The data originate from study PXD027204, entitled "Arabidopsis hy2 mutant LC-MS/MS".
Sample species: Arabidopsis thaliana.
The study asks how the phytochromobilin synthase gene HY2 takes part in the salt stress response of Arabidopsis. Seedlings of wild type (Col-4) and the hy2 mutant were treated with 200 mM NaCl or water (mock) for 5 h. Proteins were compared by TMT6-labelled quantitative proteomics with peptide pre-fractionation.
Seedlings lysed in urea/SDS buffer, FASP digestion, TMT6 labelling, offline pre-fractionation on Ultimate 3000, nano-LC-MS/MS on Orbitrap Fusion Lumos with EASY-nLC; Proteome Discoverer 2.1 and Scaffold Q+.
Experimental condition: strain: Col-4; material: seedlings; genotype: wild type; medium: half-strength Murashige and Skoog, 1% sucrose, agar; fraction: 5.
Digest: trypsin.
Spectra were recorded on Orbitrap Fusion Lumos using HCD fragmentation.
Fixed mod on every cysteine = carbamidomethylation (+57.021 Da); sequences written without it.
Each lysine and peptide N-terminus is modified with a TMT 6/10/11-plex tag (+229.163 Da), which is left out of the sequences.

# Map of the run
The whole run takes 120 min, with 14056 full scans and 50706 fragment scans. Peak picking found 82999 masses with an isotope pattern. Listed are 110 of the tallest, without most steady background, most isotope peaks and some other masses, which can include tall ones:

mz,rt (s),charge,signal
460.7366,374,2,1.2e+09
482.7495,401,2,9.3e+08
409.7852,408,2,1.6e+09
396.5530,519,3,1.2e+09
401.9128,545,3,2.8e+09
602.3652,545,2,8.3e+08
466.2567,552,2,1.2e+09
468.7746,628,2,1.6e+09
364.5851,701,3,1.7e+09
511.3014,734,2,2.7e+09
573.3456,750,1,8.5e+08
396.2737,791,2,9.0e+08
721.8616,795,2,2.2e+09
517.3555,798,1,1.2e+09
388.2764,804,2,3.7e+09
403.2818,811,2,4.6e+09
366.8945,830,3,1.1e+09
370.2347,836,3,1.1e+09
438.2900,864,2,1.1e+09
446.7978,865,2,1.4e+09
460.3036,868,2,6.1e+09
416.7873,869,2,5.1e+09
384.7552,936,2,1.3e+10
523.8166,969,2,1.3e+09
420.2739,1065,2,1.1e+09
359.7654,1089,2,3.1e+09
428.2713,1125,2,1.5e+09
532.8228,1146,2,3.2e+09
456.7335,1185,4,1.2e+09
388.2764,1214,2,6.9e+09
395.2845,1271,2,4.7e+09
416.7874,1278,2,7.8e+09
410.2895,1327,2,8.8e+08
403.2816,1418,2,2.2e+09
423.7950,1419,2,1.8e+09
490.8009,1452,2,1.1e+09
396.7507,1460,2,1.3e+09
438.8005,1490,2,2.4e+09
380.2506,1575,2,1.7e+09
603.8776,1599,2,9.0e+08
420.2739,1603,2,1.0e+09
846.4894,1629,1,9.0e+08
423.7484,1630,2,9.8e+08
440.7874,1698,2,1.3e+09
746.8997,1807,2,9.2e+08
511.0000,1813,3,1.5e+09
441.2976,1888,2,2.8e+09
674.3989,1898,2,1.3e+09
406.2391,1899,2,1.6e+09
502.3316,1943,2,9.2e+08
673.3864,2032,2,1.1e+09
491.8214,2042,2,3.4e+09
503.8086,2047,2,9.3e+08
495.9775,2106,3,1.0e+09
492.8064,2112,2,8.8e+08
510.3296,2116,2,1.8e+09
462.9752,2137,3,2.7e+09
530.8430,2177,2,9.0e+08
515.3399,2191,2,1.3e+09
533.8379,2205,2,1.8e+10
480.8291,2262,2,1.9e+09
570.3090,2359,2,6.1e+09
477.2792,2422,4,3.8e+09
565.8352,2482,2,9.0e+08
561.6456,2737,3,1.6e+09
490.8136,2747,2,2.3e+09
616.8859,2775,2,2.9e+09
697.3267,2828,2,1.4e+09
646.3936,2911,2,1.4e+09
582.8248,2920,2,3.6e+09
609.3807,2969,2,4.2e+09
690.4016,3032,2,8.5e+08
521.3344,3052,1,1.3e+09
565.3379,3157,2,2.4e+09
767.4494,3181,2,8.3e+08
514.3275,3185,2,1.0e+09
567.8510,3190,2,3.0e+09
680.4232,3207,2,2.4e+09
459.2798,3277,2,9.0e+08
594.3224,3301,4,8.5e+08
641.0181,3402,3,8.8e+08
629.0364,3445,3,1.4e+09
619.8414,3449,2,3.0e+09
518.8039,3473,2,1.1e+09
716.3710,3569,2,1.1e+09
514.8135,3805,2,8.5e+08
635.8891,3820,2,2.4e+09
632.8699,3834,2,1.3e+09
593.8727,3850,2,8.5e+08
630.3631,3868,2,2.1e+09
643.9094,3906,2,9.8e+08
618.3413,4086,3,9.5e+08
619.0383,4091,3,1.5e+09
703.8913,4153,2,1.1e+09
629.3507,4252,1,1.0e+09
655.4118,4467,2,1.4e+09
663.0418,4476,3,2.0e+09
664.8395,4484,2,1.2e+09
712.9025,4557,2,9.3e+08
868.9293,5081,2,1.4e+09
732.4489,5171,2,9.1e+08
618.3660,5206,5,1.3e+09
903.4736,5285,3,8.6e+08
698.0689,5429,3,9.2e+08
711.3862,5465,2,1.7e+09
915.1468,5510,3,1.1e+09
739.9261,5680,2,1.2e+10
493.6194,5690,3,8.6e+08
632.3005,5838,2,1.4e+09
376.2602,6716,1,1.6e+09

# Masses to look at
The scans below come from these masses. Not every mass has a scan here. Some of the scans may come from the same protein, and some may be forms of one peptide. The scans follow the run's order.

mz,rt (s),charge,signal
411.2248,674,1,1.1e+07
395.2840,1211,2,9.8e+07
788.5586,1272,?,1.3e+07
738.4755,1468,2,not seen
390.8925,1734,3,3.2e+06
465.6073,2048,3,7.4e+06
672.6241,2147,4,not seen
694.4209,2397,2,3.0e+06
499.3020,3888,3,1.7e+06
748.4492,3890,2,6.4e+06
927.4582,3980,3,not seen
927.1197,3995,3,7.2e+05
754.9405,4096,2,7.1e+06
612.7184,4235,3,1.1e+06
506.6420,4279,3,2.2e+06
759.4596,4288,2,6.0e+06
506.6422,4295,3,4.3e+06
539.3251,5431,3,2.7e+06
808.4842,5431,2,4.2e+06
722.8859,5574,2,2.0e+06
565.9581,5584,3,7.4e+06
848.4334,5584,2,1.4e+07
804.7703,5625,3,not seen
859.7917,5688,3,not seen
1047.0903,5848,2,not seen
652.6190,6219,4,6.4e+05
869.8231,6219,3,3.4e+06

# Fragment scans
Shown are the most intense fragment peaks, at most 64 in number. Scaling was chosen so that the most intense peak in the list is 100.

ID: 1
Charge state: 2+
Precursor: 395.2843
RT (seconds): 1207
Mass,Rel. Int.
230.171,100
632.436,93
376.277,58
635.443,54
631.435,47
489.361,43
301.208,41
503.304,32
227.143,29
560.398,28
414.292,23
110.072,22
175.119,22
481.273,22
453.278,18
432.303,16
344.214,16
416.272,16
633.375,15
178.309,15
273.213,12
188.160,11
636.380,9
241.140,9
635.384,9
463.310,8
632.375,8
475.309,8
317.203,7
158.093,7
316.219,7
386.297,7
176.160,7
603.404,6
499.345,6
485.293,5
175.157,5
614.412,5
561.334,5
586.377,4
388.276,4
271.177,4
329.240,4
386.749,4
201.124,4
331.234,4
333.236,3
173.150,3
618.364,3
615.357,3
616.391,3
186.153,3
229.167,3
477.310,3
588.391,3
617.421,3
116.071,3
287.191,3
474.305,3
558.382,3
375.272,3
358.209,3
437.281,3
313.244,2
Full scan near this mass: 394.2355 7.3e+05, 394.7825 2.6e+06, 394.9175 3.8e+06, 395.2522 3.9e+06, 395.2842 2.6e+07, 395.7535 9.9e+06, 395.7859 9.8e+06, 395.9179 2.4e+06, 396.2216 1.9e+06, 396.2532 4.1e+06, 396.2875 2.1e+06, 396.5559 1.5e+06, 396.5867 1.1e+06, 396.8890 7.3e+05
Suggested sequence: no peptide assigned

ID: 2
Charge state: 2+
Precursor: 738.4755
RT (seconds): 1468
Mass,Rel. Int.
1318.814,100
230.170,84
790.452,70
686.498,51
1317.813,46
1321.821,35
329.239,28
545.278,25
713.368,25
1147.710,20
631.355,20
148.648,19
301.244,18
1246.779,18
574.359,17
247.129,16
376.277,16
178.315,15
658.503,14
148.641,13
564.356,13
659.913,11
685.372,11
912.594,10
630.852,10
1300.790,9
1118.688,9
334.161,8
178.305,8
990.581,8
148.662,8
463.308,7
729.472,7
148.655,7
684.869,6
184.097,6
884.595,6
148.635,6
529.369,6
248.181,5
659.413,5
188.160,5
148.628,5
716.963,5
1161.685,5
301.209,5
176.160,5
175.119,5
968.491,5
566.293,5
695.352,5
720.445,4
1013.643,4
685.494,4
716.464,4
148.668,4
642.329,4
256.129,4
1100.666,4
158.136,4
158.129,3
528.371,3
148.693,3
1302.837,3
Suggested sequence: VKPETSK
Confidence: 0.90
Lower-ranked matches: nothing close
From: Phenylalanine--tRNA ligase beta subunit, cytoplasmic (At1g72550, Q9SGE9)
Explained peaks:
cleaved tag	230.17
y5+	790.45
b2+	686.50
b1+	329.24
y6+	1147.71
a1+	301.24
y6++	574.36
y1+	376.28
a2+	658.50
y3+	564.36
b4+	912.59
y2+	463.31
parent-H2O++	729.47
a4+	884.60
b5+	1013.64
b6+	1100.67

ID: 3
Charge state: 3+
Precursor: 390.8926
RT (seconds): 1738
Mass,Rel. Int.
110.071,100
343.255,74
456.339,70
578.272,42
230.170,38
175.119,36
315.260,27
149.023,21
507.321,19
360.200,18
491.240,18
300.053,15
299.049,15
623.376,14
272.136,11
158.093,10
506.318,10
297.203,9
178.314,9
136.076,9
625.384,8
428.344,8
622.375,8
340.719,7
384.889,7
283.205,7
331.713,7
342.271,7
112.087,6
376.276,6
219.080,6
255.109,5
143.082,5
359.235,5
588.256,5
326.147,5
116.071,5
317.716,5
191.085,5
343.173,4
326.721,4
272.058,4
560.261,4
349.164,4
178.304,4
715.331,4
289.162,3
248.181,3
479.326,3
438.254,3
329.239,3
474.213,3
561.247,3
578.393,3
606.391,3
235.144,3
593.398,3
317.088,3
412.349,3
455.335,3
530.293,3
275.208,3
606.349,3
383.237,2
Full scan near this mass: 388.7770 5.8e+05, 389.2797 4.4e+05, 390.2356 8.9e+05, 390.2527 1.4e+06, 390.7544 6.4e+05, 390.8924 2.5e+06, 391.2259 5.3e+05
Suggested sequence: ILHSMANR
Confidence: 0.99
Lower-ranked matches: nothing close
From: Topless-related protein 4 (TPR4, Q27GK7)
Explained peaks:
imm H	110.07
b1+	343.26
b2+	456.34
y5+	578.27
cleaved tag	230.17
y1+	175.12
a1+	315.26
y3+	360.20
y4+	491.24
y2-NH3+	272.14
y1-NH3+	158.09
b3++	297.20
a2+	428.34
b4++	340.72
parent-H2O+++	384.89
b4-H2O++	331.71
imm R-NH3	112.09
int SM	219.08
int SM-CO	191.09
y3-NH3+	343.17
y5-H2O+	560.26
y6-H2O++	349.16
y6+	715.33
y2+	289.16
y4-NH3+	474.21
y5-NH3+	561.25
b3+	593.40

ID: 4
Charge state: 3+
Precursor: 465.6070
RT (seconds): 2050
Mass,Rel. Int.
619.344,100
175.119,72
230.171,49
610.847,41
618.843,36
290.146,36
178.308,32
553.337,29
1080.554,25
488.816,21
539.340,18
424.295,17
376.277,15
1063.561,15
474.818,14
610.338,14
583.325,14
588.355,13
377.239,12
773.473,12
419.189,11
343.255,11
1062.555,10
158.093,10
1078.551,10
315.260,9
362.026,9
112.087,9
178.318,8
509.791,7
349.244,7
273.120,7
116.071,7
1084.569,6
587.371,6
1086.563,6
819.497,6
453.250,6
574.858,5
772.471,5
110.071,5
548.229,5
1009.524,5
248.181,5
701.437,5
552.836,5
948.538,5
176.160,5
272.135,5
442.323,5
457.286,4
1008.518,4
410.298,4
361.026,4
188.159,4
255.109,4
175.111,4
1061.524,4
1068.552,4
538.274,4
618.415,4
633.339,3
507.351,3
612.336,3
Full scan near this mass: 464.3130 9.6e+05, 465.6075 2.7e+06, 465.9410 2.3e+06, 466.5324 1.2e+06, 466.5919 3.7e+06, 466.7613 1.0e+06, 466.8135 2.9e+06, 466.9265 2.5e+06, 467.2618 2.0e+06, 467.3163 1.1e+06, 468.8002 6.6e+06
Suggested sequence: FIKEEDR
Confidence: 0.99
Lower-ranked matches: nothing close
From: 16S rRNA processing protein RimM family (C24_LOCUS24707, A0A5S9YCN4)
Explained peaks:
y1+	175.12
cleaved tag	230.17
b6++	610.85
y2+	290.15
b5++	553.34
b4++	488.82
b3++	424.30
b1+	377.24
y3+	419.19
y1-NH3+	158.09
imm R-NH3	112.09
y6++	509.79
a1+	349.24
y2-NH3+	273.12
y5++	453.25
y4+	548.23
y2-H2O+	272.14

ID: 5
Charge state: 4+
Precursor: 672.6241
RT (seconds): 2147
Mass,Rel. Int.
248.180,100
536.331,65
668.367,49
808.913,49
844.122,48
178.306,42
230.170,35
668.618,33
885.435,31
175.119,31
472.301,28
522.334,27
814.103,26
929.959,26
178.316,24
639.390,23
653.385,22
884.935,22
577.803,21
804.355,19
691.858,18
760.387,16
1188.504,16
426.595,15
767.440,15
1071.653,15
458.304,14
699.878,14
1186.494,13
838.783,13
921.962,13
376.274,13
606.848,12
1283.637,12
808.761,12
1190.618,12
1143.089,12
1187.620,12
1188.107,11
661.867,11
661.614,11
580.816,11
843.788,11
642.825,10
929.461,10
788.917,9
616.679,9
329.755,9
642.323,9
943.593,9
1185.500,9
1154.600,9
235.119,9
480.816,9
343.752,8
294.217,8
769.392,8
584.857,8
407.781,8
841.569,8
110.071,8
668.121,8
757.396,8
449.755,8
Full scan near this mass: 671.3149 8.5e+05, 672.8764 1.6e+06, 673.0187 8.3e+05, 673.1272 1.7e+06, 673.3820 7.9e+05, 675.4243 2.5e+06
Suggested sequence: no reliable match

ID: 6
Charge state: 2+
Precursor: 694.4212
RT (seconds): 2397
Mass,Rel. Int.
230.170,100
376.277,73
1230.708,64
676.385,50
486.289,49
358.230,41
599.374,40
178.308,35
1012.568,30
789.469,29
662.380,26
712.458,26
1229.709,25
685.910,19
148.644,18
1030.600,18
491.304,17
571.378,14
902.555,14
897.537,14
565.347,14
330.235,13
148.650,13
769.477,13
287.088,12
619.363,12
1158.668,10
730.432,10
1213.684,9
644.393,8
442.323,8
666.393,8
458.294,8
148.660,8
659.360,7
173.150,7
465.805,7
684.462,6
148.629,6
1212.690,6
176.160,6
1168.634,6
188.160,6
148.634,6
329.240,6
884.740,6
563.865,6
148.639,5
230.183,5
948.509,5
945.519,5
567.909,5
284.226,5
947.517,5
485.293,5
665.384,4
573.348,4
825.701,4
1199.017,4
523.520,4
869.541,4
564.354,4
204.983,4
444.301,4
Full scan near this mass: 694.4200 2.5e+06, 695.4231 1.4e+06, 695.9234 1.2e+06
Suggested sequence: QQLLGQDK
Confidence: 0.99
Lower-ranked matches: nothing close
From: 16S rRNA processing protein RimM family (C24_LOCUS24707, A0A5S9YCN4)
Explained peaks:
cleaved tag	230.17
y1+	376.28
y4+	676.39
b2+	486.29
b1+	358.23
b3+	599.37
b7+	1012.57
y5+	789.47
b4+	712.46
parent-NH3++	685.91
y2+	491.30
a3+	571.38
y6+	902.56
b6+	897.54
a1+	330.24
b5+	769.48
y3+	619.36
a2+	458.29
y4-NH3+	659.36
a4+	684.46
a6+	869.54

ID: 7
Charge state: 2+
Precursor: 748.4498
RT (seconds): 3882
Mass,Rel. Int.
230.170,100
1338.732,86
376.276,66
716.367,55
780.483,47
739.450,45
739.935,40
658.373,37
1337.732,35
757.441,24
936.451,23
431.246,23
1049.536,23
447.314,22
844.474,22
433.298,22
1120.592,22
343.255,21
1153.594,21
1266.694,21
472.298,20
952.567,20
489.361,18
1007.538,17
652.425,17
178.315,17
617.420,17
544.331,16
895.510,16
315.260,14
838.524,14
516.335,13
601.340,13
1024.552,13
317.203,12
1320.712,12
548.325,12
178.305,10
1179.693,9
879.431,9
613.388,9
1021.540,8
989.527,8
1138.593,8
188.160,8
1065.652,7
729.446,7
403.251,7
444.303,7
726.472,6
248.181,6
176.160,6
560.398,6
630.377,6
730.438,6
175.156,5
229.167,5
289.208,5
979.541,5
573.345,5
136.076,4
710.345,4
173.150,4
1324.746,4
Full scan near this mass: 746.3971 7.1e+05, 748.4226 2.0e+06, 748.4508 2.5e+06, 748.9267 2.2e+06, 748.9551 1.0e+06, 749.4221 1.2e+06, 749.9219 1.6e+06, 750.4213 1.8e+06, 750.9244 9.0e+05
Suggested sequence: SNLNVSYLK
Confidence: 0.99
Lower-ranked matches: nothing close
From: Fe2OG dioxygenase domain-containing protein (At5g51880, A0A178UU40)
Explained peaks:
cleaved tag	230.17
y1+	376.28
y4+	739.45
parent-NH3++	739.94
b4+	658.37
b5+	757.44
b2+	431.25
b6+	844.47
y6+	952.57
y2+	489.36
b7+	1007.54
y3+	652.43
b3+	544.33
y5+	838.52
a3+	516.34
b1+	317.20
y8+	1179.69
b7-H2O+	989.53
y7+	1065.65
a5+	729.45
a2+	403.25
a4+	630.38
a1+	289.21
a7+	979.54
imm Y	136.08
Probably mixed in: LEEDYGLAK [z=2] - y2+ 447.31, b2+ 472.30, y3+ 560.40, b3+ 601.34, y4+ 617.42, b4+ 716.37, y5+ 780.48, b5+ 879.43, y6+ 895.51, b6+ 936.45, y7+ 1024.55, b7+ 1049.54, y8+ 1153.59

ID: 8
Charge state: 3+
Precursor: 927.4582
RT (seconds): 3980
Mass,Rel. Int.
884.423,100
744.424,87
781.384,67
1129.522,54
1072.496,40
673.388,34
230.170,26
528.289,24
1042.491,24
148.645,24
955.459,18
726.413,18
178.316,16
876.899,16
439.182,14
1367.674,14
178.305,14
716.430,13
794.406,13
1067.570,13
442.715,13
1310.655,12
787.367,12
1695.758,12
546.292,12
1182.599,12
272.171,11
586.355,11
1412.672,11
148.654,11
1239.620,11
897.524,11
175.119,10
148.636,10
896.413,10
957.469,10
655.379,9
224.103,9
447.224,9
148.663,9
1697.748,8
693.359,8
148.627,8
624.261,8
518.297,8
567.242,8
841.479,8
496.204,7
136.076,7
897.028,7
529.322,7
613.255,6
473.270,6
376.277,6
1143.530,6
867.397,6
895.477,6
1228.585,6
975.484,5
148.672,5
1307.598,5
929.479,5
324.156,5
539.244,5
Suggested sequence: WGISAPPEN(deam)GAGPSVSSAPGSDQQPR via the M+1 peak
Confidence: 0.90
Lower-ranked matches: nothing close
From: Topless-related protein 4 (TPR4, Q27GK7)
Explained peaks:
y8+	884.42
b5+	744.42
y11+	1129.52
b4+	673.39
cleaved tag	230.17
y4+	528.29
y10+	1042.49
y9+	955.46
b5-H2O+	726.41
int PPEN(deam)	439.18
b12+	1367.67
a5+	716.43
b8+	1067.57
y8++	442.72
b11+	1310.66
y7+	787.37
y18-NH3+	1695.76
b9+	1182.60
y2+	272.17
b3+	586.36
y14+	1412.67
b10+	1239.62
y1+	175.12
b4-H2O+	655.38
int PPEN(deam)GA	567.24
b6+	841.48
int PPEN(deam)G	496.20
int PGSDQQ	613.26
b2+	473.27
y8-NH3+	867.40
y12+	1228.59
int PPE	324.16

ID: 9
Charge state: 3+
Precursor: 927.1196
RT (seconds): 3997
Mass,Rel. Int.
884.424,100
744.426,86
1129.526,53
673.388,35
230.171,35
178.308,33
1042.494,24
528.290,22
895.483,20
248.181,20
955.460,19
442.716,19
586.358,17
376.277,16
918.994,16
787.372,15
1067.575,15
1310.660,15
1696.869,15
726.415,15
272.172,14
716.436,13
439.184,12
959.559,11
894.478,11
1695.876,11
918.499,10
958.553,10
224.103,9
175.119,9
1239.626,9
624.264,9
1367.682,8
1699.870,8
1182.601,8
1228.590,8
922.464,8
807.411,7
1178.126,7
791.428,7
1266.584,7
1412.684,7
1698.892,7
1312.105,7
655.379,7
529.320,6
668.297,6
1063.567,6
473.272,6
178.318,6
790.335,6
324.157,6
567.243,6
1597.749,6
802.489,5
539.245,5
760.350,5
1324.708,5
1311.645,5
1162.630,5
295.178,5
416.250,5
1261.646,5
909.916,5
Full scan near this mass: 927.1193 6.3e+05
Suggested sequence: WGISAPPEN(deam)GAGPSVSSAPGSDQQPR
Confidence: 0.99
Lower-ranked matches: nothing close
From: Topless-related protein 4 (TPR4, Q27GK7)
Explained peaks:
y8+	884.42
b5+	744.43
y11+	1129.53
b4+	673.39
cleaved tag	230.17
y10+	1042.49
y4+	528.29
y9+	955.46
y8++	442.72
b3+	586.36
y7+	787.37
b8+	1067.58
b11+	1310.66
b5-H2O+	726.42
y2+	272.17
a5+	716.44
int PPEN(deam)	439.18
y1+	175.12
b10+	1239.63
b12+	1367.68
b9+	1182.60
y12+	1228.59
y14+	1412.68
b4-H2O+	655.38
b2+	473.27
int PPE	324.16
int PPEN(deam)GA	567.24
y17+	1597.75
b1+	416.25

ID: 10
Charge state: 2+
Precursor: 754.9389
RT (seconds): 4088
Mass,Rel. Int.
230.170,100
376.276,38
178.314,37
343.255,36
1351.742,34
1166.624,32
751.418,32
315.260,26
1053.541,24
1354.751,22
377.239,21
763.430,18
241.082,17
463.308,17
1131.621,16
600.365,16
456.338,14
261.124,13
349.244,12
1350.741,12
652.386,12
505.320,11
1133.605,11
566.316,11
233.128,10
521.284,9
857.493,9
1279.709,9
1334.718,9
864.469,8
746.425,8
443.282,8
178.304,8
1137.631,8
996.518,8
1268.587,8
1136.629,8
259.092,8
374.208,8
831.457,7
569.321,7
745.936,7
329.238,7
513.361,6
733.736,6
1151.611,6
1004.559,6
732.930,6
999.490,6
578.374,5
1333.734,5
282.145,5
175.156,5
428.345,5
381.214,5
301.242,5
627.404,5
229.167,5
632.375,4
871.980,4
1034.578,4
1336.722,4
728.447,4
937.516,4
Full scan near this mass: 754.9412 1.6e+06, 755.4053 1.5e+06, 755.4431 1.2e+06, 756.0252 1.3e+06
Suggested sequence: IIGNETFEK
Confidence: 0.99
Lower-ranked matches: nothing close
From: Protein NRT1/ PTR FAMILY 2.10 (NPF2.10, Q944G5) (or a close relative)
Explained peaks:
cleaved tag	230.17
y1+	376.28
b1+	343.26
y8+	1166.62
a1+	315.26
y7+	1053.54
b2+	456.34
y3+	652.39
y2+	505.32
b8+	1133.61
b6+	857.49
y5-H2O+	864.47
parent-NH3++	746.43
y6+	996.52
parent-H2O++	745.94
b3+	513.36
b7+	1004.56
a2+	428.35
b4+	627.40

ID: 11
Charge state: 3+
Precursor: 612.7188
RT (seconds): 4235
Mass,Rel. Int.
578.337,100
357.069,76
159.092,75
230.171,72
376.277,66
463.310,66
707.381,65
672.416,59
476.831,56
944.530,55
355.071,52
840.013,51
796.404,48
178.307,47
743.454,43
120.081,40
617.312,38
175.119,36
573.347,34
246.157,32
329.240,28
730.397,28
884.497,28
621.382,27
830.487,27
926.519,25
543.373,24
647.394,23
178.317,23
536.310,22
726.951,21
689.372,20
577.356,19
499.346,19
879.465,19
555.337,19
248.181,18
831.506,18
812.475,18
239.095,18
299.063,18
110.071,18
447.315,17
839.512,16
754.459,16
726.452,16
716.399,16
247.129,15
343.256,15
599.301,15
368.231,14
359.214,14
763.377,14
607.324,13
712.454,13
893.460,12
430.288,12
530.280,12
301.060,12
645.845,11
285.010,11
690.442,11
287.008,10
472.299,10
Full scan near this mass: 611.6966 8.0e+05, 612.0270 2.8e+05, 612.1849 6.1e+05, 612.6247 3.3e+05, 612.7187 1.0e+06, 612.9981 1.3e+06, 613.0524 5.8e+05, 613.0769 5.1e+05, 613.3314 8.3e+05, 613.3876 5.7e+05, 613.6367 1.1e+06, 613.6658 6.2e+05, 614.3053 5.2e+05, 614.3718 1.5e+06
Suggested sequence: VTIPEDKPLPLR
Confidence: 0.99
Lower-ranked matches: nothing close
From: Sucrose synthase 6 (SUS6, Q9FX32)
Explained peaks:
cleaved tag	230.17
y6++	476.83
y1+	175.12
b1+	329.24
b6+	884.50
b7++	621.38
b3+	543.37
y9++	647.39
b9++ 13C	726.95
y11++	754.46
b9++	726.45
y3-NH3+	368.23
b2+	430.29
Probably mixed in: EITVASNWEDSK [z=3] - y1+ 376.28, y2+ 463.31, b2+ 472.30, b3+ 573.35, y3+ 578.34, b4+ 672.42, y4+ 707.38, b5+ 743.45, b6+ 830.49, y5+ 893.46, b7+ 944.53

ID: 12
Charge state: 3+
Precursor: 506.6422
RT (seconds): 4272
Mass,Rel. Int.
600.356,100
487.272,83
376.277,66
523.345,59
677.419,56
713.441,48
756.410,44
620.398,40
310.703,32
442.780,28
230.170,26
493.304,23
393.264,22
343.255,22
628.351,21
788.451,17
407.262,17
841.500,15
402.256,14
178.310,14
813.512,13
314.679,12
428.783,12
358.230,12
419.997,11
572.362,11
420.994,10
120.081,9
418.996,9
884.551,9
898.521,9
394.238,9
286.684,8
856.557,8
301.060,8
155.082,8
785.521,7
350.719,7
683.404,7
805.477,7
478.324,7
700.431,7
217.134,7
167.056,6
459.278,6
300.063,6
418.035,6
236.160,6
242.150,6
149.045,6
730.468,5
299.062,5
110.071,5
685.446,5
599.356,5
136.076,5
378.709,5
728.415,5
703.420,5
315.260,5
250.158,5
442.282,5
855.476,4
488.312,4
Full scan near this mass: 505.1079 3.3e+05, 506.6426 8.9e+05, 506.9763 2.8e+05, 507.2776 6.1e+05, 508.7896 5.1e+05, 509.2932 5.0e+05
Suggested sequence: QEILQGPFK
Confidence: 0.99
Lower-ranked matches: nothing close
From: 26-kD peroxisomal membrane protein (A7VJH1)
Explained peaks:
b3+	600.36
b2+	487.27
y1+	376.28
y2+	523.35
y4+	677.42
b4+	713.44
y3+	620.40
y3++	310.70
cleaved tag	230.17
y5-NH3+	788.45
b5+	841.50
b1+	358.23
a3+	572.36
imm F	120.08
b6+	898.52
int GP	155.08
y5+	805.48
a2+	459.28
int LQ	242.15
a4+	685.45

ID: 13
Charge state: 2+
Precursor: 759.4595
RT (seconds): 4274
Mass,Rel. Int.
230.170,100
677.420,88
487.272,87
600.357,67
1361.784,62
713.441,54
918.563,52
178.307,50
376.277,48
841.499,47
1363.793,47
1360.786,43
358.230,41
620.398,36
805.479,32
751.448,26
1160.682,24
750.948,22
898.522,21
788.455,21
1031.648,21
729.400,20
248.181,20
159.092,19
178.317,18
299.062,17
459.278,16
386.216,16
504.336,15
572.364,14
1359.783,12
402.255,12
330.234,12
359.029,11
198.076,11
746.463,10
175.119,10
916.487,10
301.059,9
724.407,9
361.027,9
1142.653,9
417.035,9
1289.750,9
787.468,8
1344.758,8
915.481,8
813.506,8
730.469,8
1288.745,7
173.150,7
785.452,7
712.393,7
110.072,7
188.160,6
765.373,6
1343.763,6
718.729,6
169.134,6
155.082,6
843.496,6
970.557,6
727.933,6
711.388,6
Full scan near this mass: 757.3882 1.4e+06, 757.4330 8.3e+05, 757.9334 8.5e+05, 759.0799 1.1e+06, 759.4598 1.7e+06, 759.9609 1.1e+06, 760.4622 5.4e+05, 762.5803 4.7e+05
The same neutral mass as scan 12, at another charge and at about the same time. Shared peaks include scan 12's b3+, b4+, b5+, b6+, y1+, y3+, y4+ and y5+.
Suggested sequence: QEILQGPFK
Confidence: 0.99
Lower-ranked matches: nothing close
From: 26-kD peroxisomal membrane protein (A7VJH1)
Explained peaks:
cleaved tag	230.17
y4+	677.42
b2+	487.27
b3+	600.36
b4+	713.44
y6+	918.56
y1+	376.28
b5+	841.50
b1+	358.23
y3+	620.40
y5+	805.48
parent-NH3++ 13C	751.45
y8+	1160.68
parent-NH3++	750.95
b6+	898.52
y5-NH3+	788.46
y7+	1031.65
a2+	459.28
a3+	572.36
a1+	330.23
b8+	1142.65
a5+	813.51
int GP	155.08

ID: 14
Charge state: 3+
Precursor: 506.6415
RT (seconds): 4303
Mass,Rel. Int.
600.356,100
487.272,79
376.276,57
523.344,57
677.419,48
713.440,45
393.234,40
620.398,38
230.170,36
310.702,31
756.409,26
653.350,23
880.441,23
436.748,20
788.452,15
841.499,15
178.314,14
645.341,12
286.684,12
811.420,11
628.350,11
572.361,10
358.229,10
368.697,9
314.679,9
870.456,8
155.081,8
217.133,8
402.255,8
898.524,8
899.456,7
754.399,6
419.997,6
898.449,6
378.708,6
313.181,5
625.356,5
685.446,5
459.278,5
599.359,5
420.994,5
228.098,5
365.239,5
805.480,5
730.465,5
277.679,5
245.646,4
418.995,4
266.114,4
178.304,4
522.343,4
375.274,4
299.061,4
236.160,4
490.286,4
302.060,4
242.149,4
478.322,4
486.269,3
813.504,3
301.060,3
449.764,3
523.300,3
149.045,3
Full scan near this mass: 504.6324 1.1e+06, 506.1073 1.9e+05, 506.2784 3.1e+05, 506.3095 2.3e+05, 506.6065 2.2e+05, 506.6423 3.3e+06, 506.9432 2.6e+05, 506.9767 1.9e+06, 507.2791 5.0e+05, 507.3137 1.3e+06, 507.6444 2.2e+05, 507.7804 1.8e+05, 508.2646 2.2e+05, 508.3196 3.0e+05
The same neutral mass as scan 13, in a different charge state and at about the same time. The peaks in common include scan 13's b3+, b4+, b5+, b6+, y1+, y3+, y4+ and y5+.
Suggested sequence: QEILQGPFK
Confidence: 0.99
Lower-ranked matches: nothing close
From: 26-kD peroxisomal membrane protein (A7VJH1)
Explained peaks:
b3+	600.36
b2+	487.27
y1+	376.28
y2+	523.34
y4+	677.42
b4+	713.44
y3+	620.40
cleaved tag	230.17
y3++	310.70
y5-NH3+	788.45
b5+	841.50
a3+	572.36
b1+	358.23
int GP	155.08
b6+	898.52
a4+	685.45
a2+	459.28
y5+	805.48
int LQ	242.15
a5+	813.50

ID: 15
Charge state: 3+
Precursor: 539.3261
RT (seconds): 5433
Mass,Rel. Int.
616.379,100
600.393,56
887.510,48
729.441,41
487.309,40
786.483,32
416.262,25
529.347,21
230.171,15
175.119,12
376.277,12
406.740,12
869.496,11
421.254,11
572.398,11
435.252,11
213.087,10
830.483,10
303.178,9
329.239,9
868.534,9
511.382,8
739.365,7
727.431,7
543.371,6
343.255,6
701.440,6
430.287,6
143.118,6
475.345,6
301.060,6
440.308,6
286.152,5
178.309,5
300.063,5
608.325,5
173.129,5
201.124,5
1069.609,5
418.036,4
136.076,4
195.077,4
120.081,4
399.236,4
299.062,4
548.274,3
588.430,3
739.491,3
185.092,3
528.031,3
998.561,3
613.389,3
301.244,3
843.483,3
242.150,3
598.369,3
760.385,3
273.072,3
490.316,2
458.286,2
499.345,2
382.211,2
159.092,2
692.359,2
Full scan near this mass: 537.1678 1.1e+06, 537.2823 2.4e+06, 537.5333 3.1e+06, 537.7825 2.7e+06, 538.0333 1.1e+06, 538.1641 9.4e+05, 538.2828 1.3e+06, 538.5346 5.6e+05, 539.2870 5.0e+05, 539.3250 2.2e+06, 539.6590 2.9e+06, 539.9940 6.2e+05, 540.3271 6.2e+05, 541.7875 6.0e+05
Suggested sequence: VTGLETGISLLQR
Confidence: 0.99
Lower-ranked matches: nothing close
From: Protein NRT1/ PTR FAMILY 2.10 (NPF2.10, Q944G5)
Explained peaks:
y5+	616.38
b4+	600.39
b7+	887.51
b5+	729.44
b3+	487.31
y7+	786.48
y3+	416.26
y4+	529.35
cleaved tag	230.17
y1+	175.12
b7-H2O+	869.50
a4+	572.40
b6+	830.48
y2+	303.18
b1+	329.24
a5+	701.44
b2+	430.29
y2-NH3+	286.15
int IS-CO	173.13
int IS	201.12
b9-H2O+	1069.61
y3-NH3+	399.24
y9-H2O+	998.56
a1+	301.24
int LQ	242.15
y5-H2O+	598.37

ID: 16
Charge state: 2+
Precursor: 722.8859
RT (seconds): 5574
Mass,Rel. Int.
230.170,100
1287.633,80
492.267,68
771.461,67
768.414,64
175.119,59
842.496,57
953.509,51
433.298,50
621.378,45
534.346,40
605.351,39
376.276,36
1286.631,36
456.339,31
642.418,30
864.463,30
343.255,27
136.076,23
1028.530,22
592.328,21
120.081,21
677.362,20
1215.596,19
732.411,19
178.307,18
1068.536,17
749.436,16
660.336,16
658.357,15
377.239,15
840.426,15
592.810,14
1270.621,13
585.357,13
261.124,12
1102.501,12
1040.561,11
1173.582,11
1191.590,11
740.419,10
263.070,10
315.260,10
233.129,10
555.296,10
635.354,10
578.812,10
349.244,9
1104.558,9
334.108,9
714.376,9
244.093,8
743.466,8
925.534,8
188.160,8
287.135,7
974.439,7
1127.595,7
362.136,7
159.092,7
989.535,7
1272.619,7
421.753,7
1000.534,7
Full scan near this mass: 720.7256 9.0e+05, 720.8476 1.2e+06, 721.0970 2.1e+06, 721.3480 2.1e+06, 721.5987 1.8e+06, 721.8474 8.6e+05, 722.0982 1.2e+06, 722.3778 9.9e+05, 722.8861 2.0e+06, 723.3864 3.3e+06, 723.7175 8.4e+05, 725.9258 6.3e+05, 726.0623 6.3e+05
Suggested sequence: FDIYPYLER
Confidence: 0.99
Lower-ranked matches: nothing close
From: Sucrose synthase 6 (SUS6, Q9FX32) (or a close relative)
Explained peaks:
cleaved tag	230.17
b2+	492.27
b4+	768.41
y1+	175.12
y7+	953.51
b3+	605.35
imm Y	136.08
b6+	1028.53
imm F	120.08
y5+	677.36
y8+	1068.54
y5-NH3+	660.34
b1+	377.24
y6+	840.43
a4+	740.42
a1+	349.24
parent-NH3++	714.38
y2-NH3+	287.14
a6+	1000.53
Probably mixed in: LLWEAM(ox)DSIDQSTGK [z=3] - y1+ 376.28, y2+ 433.30, b2+ 456.34, y3+ 534.35, y4+ 621.38, b3+ 642.42, y5+ 749.44, b4+ 771.46, b5+ 842.50, y6+ 864.46, b6+ 989.54, b7+ 1104.56, b8+ 1191.59

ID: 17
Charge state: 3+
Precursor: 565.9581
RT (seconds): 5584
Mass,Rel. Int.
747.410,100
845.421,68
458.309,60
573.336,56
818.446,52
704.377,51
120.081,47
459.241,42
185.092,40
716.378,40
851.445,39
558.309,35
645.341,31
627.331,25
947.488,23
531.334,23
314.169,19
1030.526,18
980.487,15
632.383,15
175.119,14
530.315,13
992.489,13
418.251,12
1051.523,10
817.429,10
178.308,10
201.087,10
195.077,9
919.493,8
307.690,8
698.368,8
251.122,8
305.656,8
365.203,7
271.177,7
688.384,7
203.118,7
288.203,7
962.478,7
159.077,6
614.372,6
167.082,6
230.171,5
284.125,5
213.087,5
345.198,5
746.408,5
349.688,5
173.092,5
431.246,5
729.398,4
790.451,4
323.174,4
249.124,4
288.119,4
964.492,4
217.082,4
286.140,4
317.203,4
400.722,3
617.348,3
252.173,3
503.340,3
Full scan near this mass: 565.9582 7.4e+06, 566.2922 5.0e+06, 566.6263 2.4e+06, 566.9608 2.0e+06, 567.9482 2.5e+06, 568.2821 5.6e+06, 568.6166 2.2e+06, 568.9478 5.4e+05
Suggested sequence: DNVSAEFMDGILR
Confidence: 0.99
Lower-ranked matches: nothing close
From: 26-kD peroxisomal membrane protein (A7VJH1)
Explained peaks:
b6+	845.42
y4+	458.31
y5+	573.34
y6+	704.38
imm F	120.08
b2+	459.24
b5+	716.38
y7+	851.45
b3+	558.31
b4+	645.34
b4-H2O+	627.33
y8+	980.49
y1+	175.12
a3+	530.32
b7+	992.49
y9+	1051.52
a6+	817.43
int AE	201.09
b5-H2O+	698.37
y2-NH3+	271.18
a5+	688.38
y2+	288.20
y8-H2O+	962.48
int SA	159.08
cleaved tag	230.17
b1+	345.20
int AE-CO	173.09
a2+	431.25
int SAE	288.12
a7+	964.49
int DGI	286.14
a1+	317.20
a4+	617.35

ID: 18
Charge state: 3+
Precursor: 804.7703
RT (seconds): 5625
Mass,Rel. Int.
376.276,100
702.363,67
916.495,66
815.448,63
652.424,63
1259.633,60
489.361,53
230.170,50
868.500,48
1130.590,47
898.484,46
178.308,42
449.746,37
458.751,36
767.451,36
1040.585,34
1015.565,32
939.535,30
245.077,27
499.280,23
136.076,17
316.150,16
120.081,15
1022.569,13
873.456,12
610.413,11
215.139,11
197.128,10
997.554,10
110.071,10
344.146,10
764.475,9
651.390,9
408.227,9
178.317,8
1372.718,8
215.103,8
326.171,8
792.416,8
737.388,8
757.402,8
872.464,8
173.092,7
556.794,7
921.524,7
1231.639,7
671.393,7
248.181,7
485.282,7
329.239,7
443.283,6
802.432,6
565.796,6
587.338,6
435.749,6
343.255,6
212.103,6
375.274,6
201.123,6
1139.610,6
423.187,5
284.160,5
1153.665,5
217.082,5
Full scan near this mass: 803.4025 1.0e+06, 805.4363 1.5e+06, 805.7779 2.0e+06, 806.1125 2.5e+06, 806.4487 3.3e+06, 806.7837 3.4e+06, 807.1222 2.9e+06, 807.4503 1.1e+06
Suggested sequence: VNSGDLTVDEITATDYLK
Confidence: 0.99
Lower-ranked matches: nothing close
From: Sucrose synthase 6 (SUS6, Q9FX32)
Explained peaks:
y1+	376.28
b5+	702.36
b7+	916.50
b6+	815.45
y3+	652.42
b10+	1259.63
y2+	489.36
cleaved tag	230.17
y5+	868.50
b9+	1130.59
b7-H2O+	898.48
y4+	767.45
y7+	1040.59
b8+	1015.57
y6+	939.54
int DE	245.08
imm Y	136.08
int TVD	316.15
y7-H2O+	1022.57
int LT	215.14
int LT-H2O	197.13
b8-H2O+	997.55
int VDE	344.15
b11+	1372.72
int VD	215.10
int TA	173.09
y6-H2O+	921.52
a10+	1231.64
b1+	329.24
b2+	443.28
b4+	587.34
int TV	201.12
y8+	1153.67
int TD	217.08

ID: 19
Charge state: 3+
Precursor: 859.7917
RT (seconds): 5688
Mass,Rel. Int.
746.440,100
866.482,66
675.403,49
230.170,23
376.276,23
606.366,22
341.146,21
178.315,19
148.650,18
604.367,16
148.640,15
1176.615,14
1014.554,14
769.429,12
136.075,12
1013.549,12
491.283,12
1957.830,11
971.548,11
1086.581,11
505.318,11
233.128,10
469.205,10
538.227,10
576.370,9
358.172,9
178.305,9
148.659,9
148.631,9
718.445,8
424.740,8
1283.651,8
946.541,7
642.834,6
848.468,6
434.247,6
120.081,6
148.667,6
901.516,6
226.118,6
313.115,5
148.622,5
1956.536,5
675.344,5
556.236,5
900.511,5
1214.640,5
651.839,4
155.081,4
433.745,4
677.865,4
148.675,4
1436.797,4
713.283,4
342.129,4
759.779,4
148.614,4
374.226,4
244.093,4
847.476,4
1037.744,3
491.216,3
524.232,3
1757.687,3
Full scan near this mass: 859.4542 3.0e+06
Suggested sequence: FNIAAPGADQSVYFPYTEK via the M+1 peak
Confidence: 0.99
Lower-ranked matches: nothing close
From: Sucrose synthase 6 (SUS6, Q9FX32)
Explained peaks:
b5+	746.44
y5+	866.48
b4+	675.40
cleaved tag	230.17
y1+	376.28
y3+	606.37
int PGAD	341.15
b3+	604.37
y7+	1176.62
y6+ 13C	1014.55
y4+	769.43
imm Y	136.08
y6+	1013.55
b2+	491.28
b8+	971.55
b9+	1086.58
y2+	505.32
int PGADQ	469.21
a3+	576.37
a5+	718.45
y5-H2O++	424.74
b11-H2O+	1283.65
y5-H2O+	848.47
y5++ 13C	434.25
imm F	120.08
b7+ 13C	901.52
int APG	226.12
int PGADQS	556.24
b7+	900.51
b10+	1214.64
int PG	155.08
y5++	433.75
int DQ	244.09
int PYTE	491.22

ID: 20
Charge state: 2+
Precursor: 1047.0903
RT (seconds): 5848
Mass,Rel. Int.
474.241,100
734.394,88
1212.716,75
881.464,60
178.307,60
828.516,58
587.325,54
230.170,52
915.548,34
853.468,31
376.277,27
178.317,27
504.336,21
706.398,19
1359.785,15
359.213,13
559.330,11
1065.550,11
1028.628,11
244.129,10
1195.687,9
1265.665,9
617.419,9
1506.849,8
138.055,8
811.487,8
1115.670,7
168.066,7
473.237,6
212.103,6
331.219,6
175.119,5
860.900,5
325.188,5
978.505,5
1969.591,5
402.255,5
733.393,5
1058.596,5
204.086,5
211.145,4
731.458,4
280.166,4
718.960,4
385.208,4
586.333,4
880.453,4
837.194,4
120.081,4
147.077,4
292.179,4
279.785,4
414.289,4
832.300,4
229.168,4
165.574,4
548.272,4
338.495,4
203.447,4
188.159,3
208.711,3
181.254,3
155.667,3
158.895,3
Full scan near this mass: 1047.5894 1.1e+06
Suggested sequence: EDIFFPSLSPNLQK
Confidence: 0.99
Lower-ranked matches: nothing close
From: 26-kD peroxisomal membrane protein (A7VJH1)
Explained peaks:
b2+	474.24
b4+	734.39
y9+	1212.72
b5+	881.46
y5+	828.52
b3+	587.33
cleaved tag	230.17
y6+	915.55
a5+	853.47
y1+	376.28
y2+	504.34
a4+	706.40
y10+	1359.79
b1+	359.21
a3+	559.33
b7+	1065.55
y7+	1028.63
y9-NH3+	1195.69
b9+	1265.67
y3+	617.42
y11+	1506.85
y5-NH3+	811.49
y8+	1115.67
int PN	212.10
a1+	331.22
int PNL	325.19
y4+	731.46
int PSLS	385.21
imm F	120.08

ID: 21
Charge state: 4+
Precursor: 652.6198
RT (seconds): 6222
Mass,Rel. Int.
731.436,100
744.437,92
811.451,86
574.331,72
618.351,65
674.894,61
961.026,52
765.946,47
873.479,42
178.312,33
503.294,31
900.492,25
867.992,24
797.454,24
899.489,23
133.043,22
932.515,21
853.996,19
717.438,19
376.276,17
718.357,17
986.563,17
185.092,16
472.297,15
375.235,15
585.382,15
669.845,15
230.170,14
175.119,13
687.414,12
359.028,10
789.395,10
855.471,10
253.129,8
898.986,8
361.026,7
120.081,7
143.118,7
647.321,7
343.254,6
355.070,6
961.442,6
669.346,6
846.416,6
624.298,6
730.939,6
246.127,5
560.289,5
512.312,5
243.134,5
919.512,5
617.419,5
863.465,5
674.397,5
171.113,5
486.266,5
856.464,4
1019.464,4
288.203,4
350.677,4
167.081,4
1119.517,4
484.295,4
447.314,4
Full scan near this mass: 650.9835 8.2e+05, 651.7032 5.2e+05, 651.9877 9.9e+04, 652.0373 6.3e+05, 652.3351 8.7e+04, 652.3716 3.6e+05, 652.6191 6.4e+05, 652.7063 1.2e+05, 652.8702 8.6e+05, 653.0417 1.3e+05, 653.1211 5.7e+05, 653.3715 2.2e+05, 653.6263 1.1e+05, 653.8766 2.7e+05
Suggested sequence: IEIPANRPDLLCLEGLAQSLR
Confidence: 0.99
Lower-ranked matches: nothing close
From: Phenylalanine--tRNA ligase beta subunit, cytoplasmic (At1g72550, Q9SGE9)
Explained peaks:
b11++	731.44
y7+	744.44
b12++	811.45
y5+	574.33
b9++	618.35
b10++	674.89
b15++	961.03
y8+	873.48
y4+	503.29
b13++	867.99
imm C(cam)	133.04
b14++	932.52
y9+	986.56
b2+	472.30
y3+	375.24
b3+	585.38
cleaved tag	230.17
y1+	175.12
y6+	687.41
y8-H2O+	855.47
int GL-CO	143.12
b1+	343.25
b7++	512.31
int EI	243.13
int GL	171.11
y4-NH3+	486.27
y2+	288.20

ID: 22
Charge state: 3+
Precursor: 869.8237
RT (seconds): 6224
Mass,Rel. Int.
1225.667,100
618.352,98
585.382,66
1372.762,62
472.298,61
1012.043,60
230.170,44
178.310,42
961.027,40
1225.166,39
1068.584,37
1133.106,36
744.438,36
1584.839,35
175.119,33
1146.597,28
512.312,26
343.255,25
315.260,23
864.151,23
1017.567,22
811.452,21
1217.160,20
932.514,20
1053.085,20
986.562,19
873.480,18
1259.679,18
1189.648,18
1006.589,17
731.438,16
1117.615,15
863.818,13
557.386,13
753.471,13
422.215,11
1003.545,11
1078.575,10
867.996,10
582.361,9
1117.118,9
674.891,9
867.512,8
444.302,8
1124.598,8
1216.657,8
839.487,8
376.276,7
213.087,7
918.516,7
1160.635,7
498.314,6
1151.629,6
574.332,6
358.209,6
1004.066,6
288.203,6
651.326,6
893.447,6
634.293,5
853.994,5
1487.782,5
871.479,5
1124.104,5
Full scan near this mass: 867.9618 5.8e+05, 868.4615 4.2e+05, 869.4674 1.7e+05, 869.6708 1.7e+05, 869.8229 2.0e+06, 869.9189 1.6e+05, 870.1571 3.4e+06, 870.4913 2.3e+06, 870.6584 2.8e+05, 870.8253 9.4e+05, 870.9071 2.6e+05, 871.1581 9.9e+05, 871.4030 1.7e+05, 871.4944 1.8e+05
The same neutral mass as scan 21, in a different charge state and at about the same time. Recurring here: that scan's b14++, b15++, y1+, y2+, y5+, y7+, y8+ and y9+.
Suggested sequence: IEIPANRPDLLCLEGLAQSLR
Confidence: 0.99
Lower-ranked matches: nothing close
From: Phenylalanine--tRNA ligase beta subunit, cytoplasmic (At1g72550, Q9SGE9)
Explained peaks:
b9++	618.35
b3+	585.38
y12+	1372.76
b2+	472.30
y18++	1012.04
cleaved tag	230.17
b15++	961.03
y19++	1068.58
y20++	1133.11
y7+	744.44
y14+	1584.84
y1+	175.12
y10+	1146.60
b7++	512.31
b1+	343.26
a1+	315.26
parent-NH3+++	864.15
b16++	1017.57
b12++	811.45
b14++	932.51
b17++	1053.09
y9+	986.56
y8+	873.48
y11+	1259.68
b7-NH3+	1006.59
b11++	731.44
b18++ 13C	1117.62
parent-H2O+++	863.82
a3+	557.39
b5+	753.47
b13++	868.00
b18++	1117.12
b10++	674.89
b6+	867.51
a2+	444.30
y20-NH3++	1124.60
int PD	213.09
b19++	1160.64
b19-H2O++	1151.63
y5+	574.33
y3-NH3+	358.21
y2+	288.20
int PANRPD	651.33
y13+	1487.78
y20-H2O++	1124.10

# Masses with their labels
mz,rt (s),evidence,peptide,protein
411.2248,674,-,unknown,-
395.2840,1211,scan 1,unknown,-
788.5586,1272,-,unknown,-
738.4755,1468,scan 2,VKPETSK,At1g72550
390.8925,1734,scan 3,ILHSMANR,TPR4
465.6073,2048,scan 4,FIKEEDR,16S rRNA processing protein RimM family (A0A5S9YCN4)
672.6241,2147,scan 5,unknown,-
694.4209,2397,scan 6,QQLLGQDK,16S rRNA processing protein RimM family (A0A5S9YCN4)
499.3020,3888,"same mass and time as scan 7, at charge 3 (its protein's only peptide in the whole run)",SNLNVSYLK,Fe2OG dioxygenase domain-containing protein (A0A178UU40) (rests on one peptide)
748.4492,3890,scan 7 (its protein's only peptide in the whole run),SNLNVSYLK,Fe2OG dioxygenase domain-containing protein (A0A178UU40) (rests on one peptide)
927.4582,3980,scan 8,WGISAPPEN(deam)GAGPSVSSAPGSDQQPR via the M+1 peak,TPR4
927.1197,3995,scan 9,WGISAPPEN(deam)GAGPSVSSAPGSDQQPR,TPR4
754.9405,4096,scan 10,IIGNETFEK,NPF2.10 (or a close relative)
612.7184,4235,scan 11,VTIPEDKPLPLR,SUS6
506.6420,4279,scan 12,QEILQGPFK,26-kD peroxisomal membrane protein (A7VJH1)
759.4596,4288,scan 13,QEILQGPFK,26-kD peroxisomal membrane protein (A7VJH1)
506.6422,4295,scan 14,QEILQGPFK,26-kD peroxisomal membrane protein (A7VJH1)
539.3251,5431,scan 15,VTGLETGISLLQR,NPF2.10
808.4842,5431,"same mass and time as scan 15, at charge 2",VTGLETGISLLQR,NPF2.10
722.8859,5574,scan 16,FDIYPYLER,SUS6 (or a close relative)
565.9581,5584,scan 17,DNVSAEFMDGILR,26-kD peroxisomal membrane protein (A7VJH1)
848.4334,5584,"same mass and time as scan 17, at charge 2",DNVSAEFMDGILR,26-kD peroxisomal membrane protein (A7VJH1)
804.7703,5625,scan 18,VNSGDLTVDEITATDYLK,SUS6
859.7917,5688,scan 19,FNIAAPGADQSVYFPYTEK via the M+1 peak,SUS6
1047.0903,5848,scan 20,EDIFFPSLSPNLQK,26-kD peroxisomal membrane protein (A7VJH1)
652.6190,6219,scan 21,IEIPANRPDLLCLEGLAQSLR,At1g72550
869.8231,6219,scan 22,IEIPANRPDLLCLEGLAQSLR,At1g72550

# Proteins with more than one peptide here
- Scans 2, 21 and 22: 2 peptides of Phenylalanine--tRNA ligase beta subunit, cytoplasmic (At1g72550, Q9SGE9). These scans cover residues 65-85 and 111-117 of its 598 residues.
- Scans 3, 8 and 9: 2 peptides of Topless-related protein 4 (TPR4, Q27GK7). These scans cover residues 678-685 and 1110-1135 of its 1135 residues.
- Scans 4 and 6: 2 peptides of 16S rRNA processing protein RimM family (C24_LOCUS24707, A0A5S9YCN4). These scans cover residues 119-126 and 435-441 of its 695 residues.
- Scans 10 and 15: 2 peptides of Protein NRT1/ PTR FAMILY 2.10 (NPF2.10, Q944G5). These scans cover residues 71-79 and 441-453 of its 636 residues. 1 of the peptides could also come from a close relative.
- Scans 11, 16, 18 and 19: 4 peptides of Sucrose synthase 6 (SUS6, Q9FX32). These scans cover residues 105-122, 387-395, 525-543 and 807-818 of its 942 residues. 1 of the peptides could also come from a close relative.
- Scans 12, 13, 14, 17 and 20: 3 peptides of 26-kD peroxisomal membrane protein (A7VJH1). These scans cover residues 155-168, 248-256 and 268-280 of its 286 residues.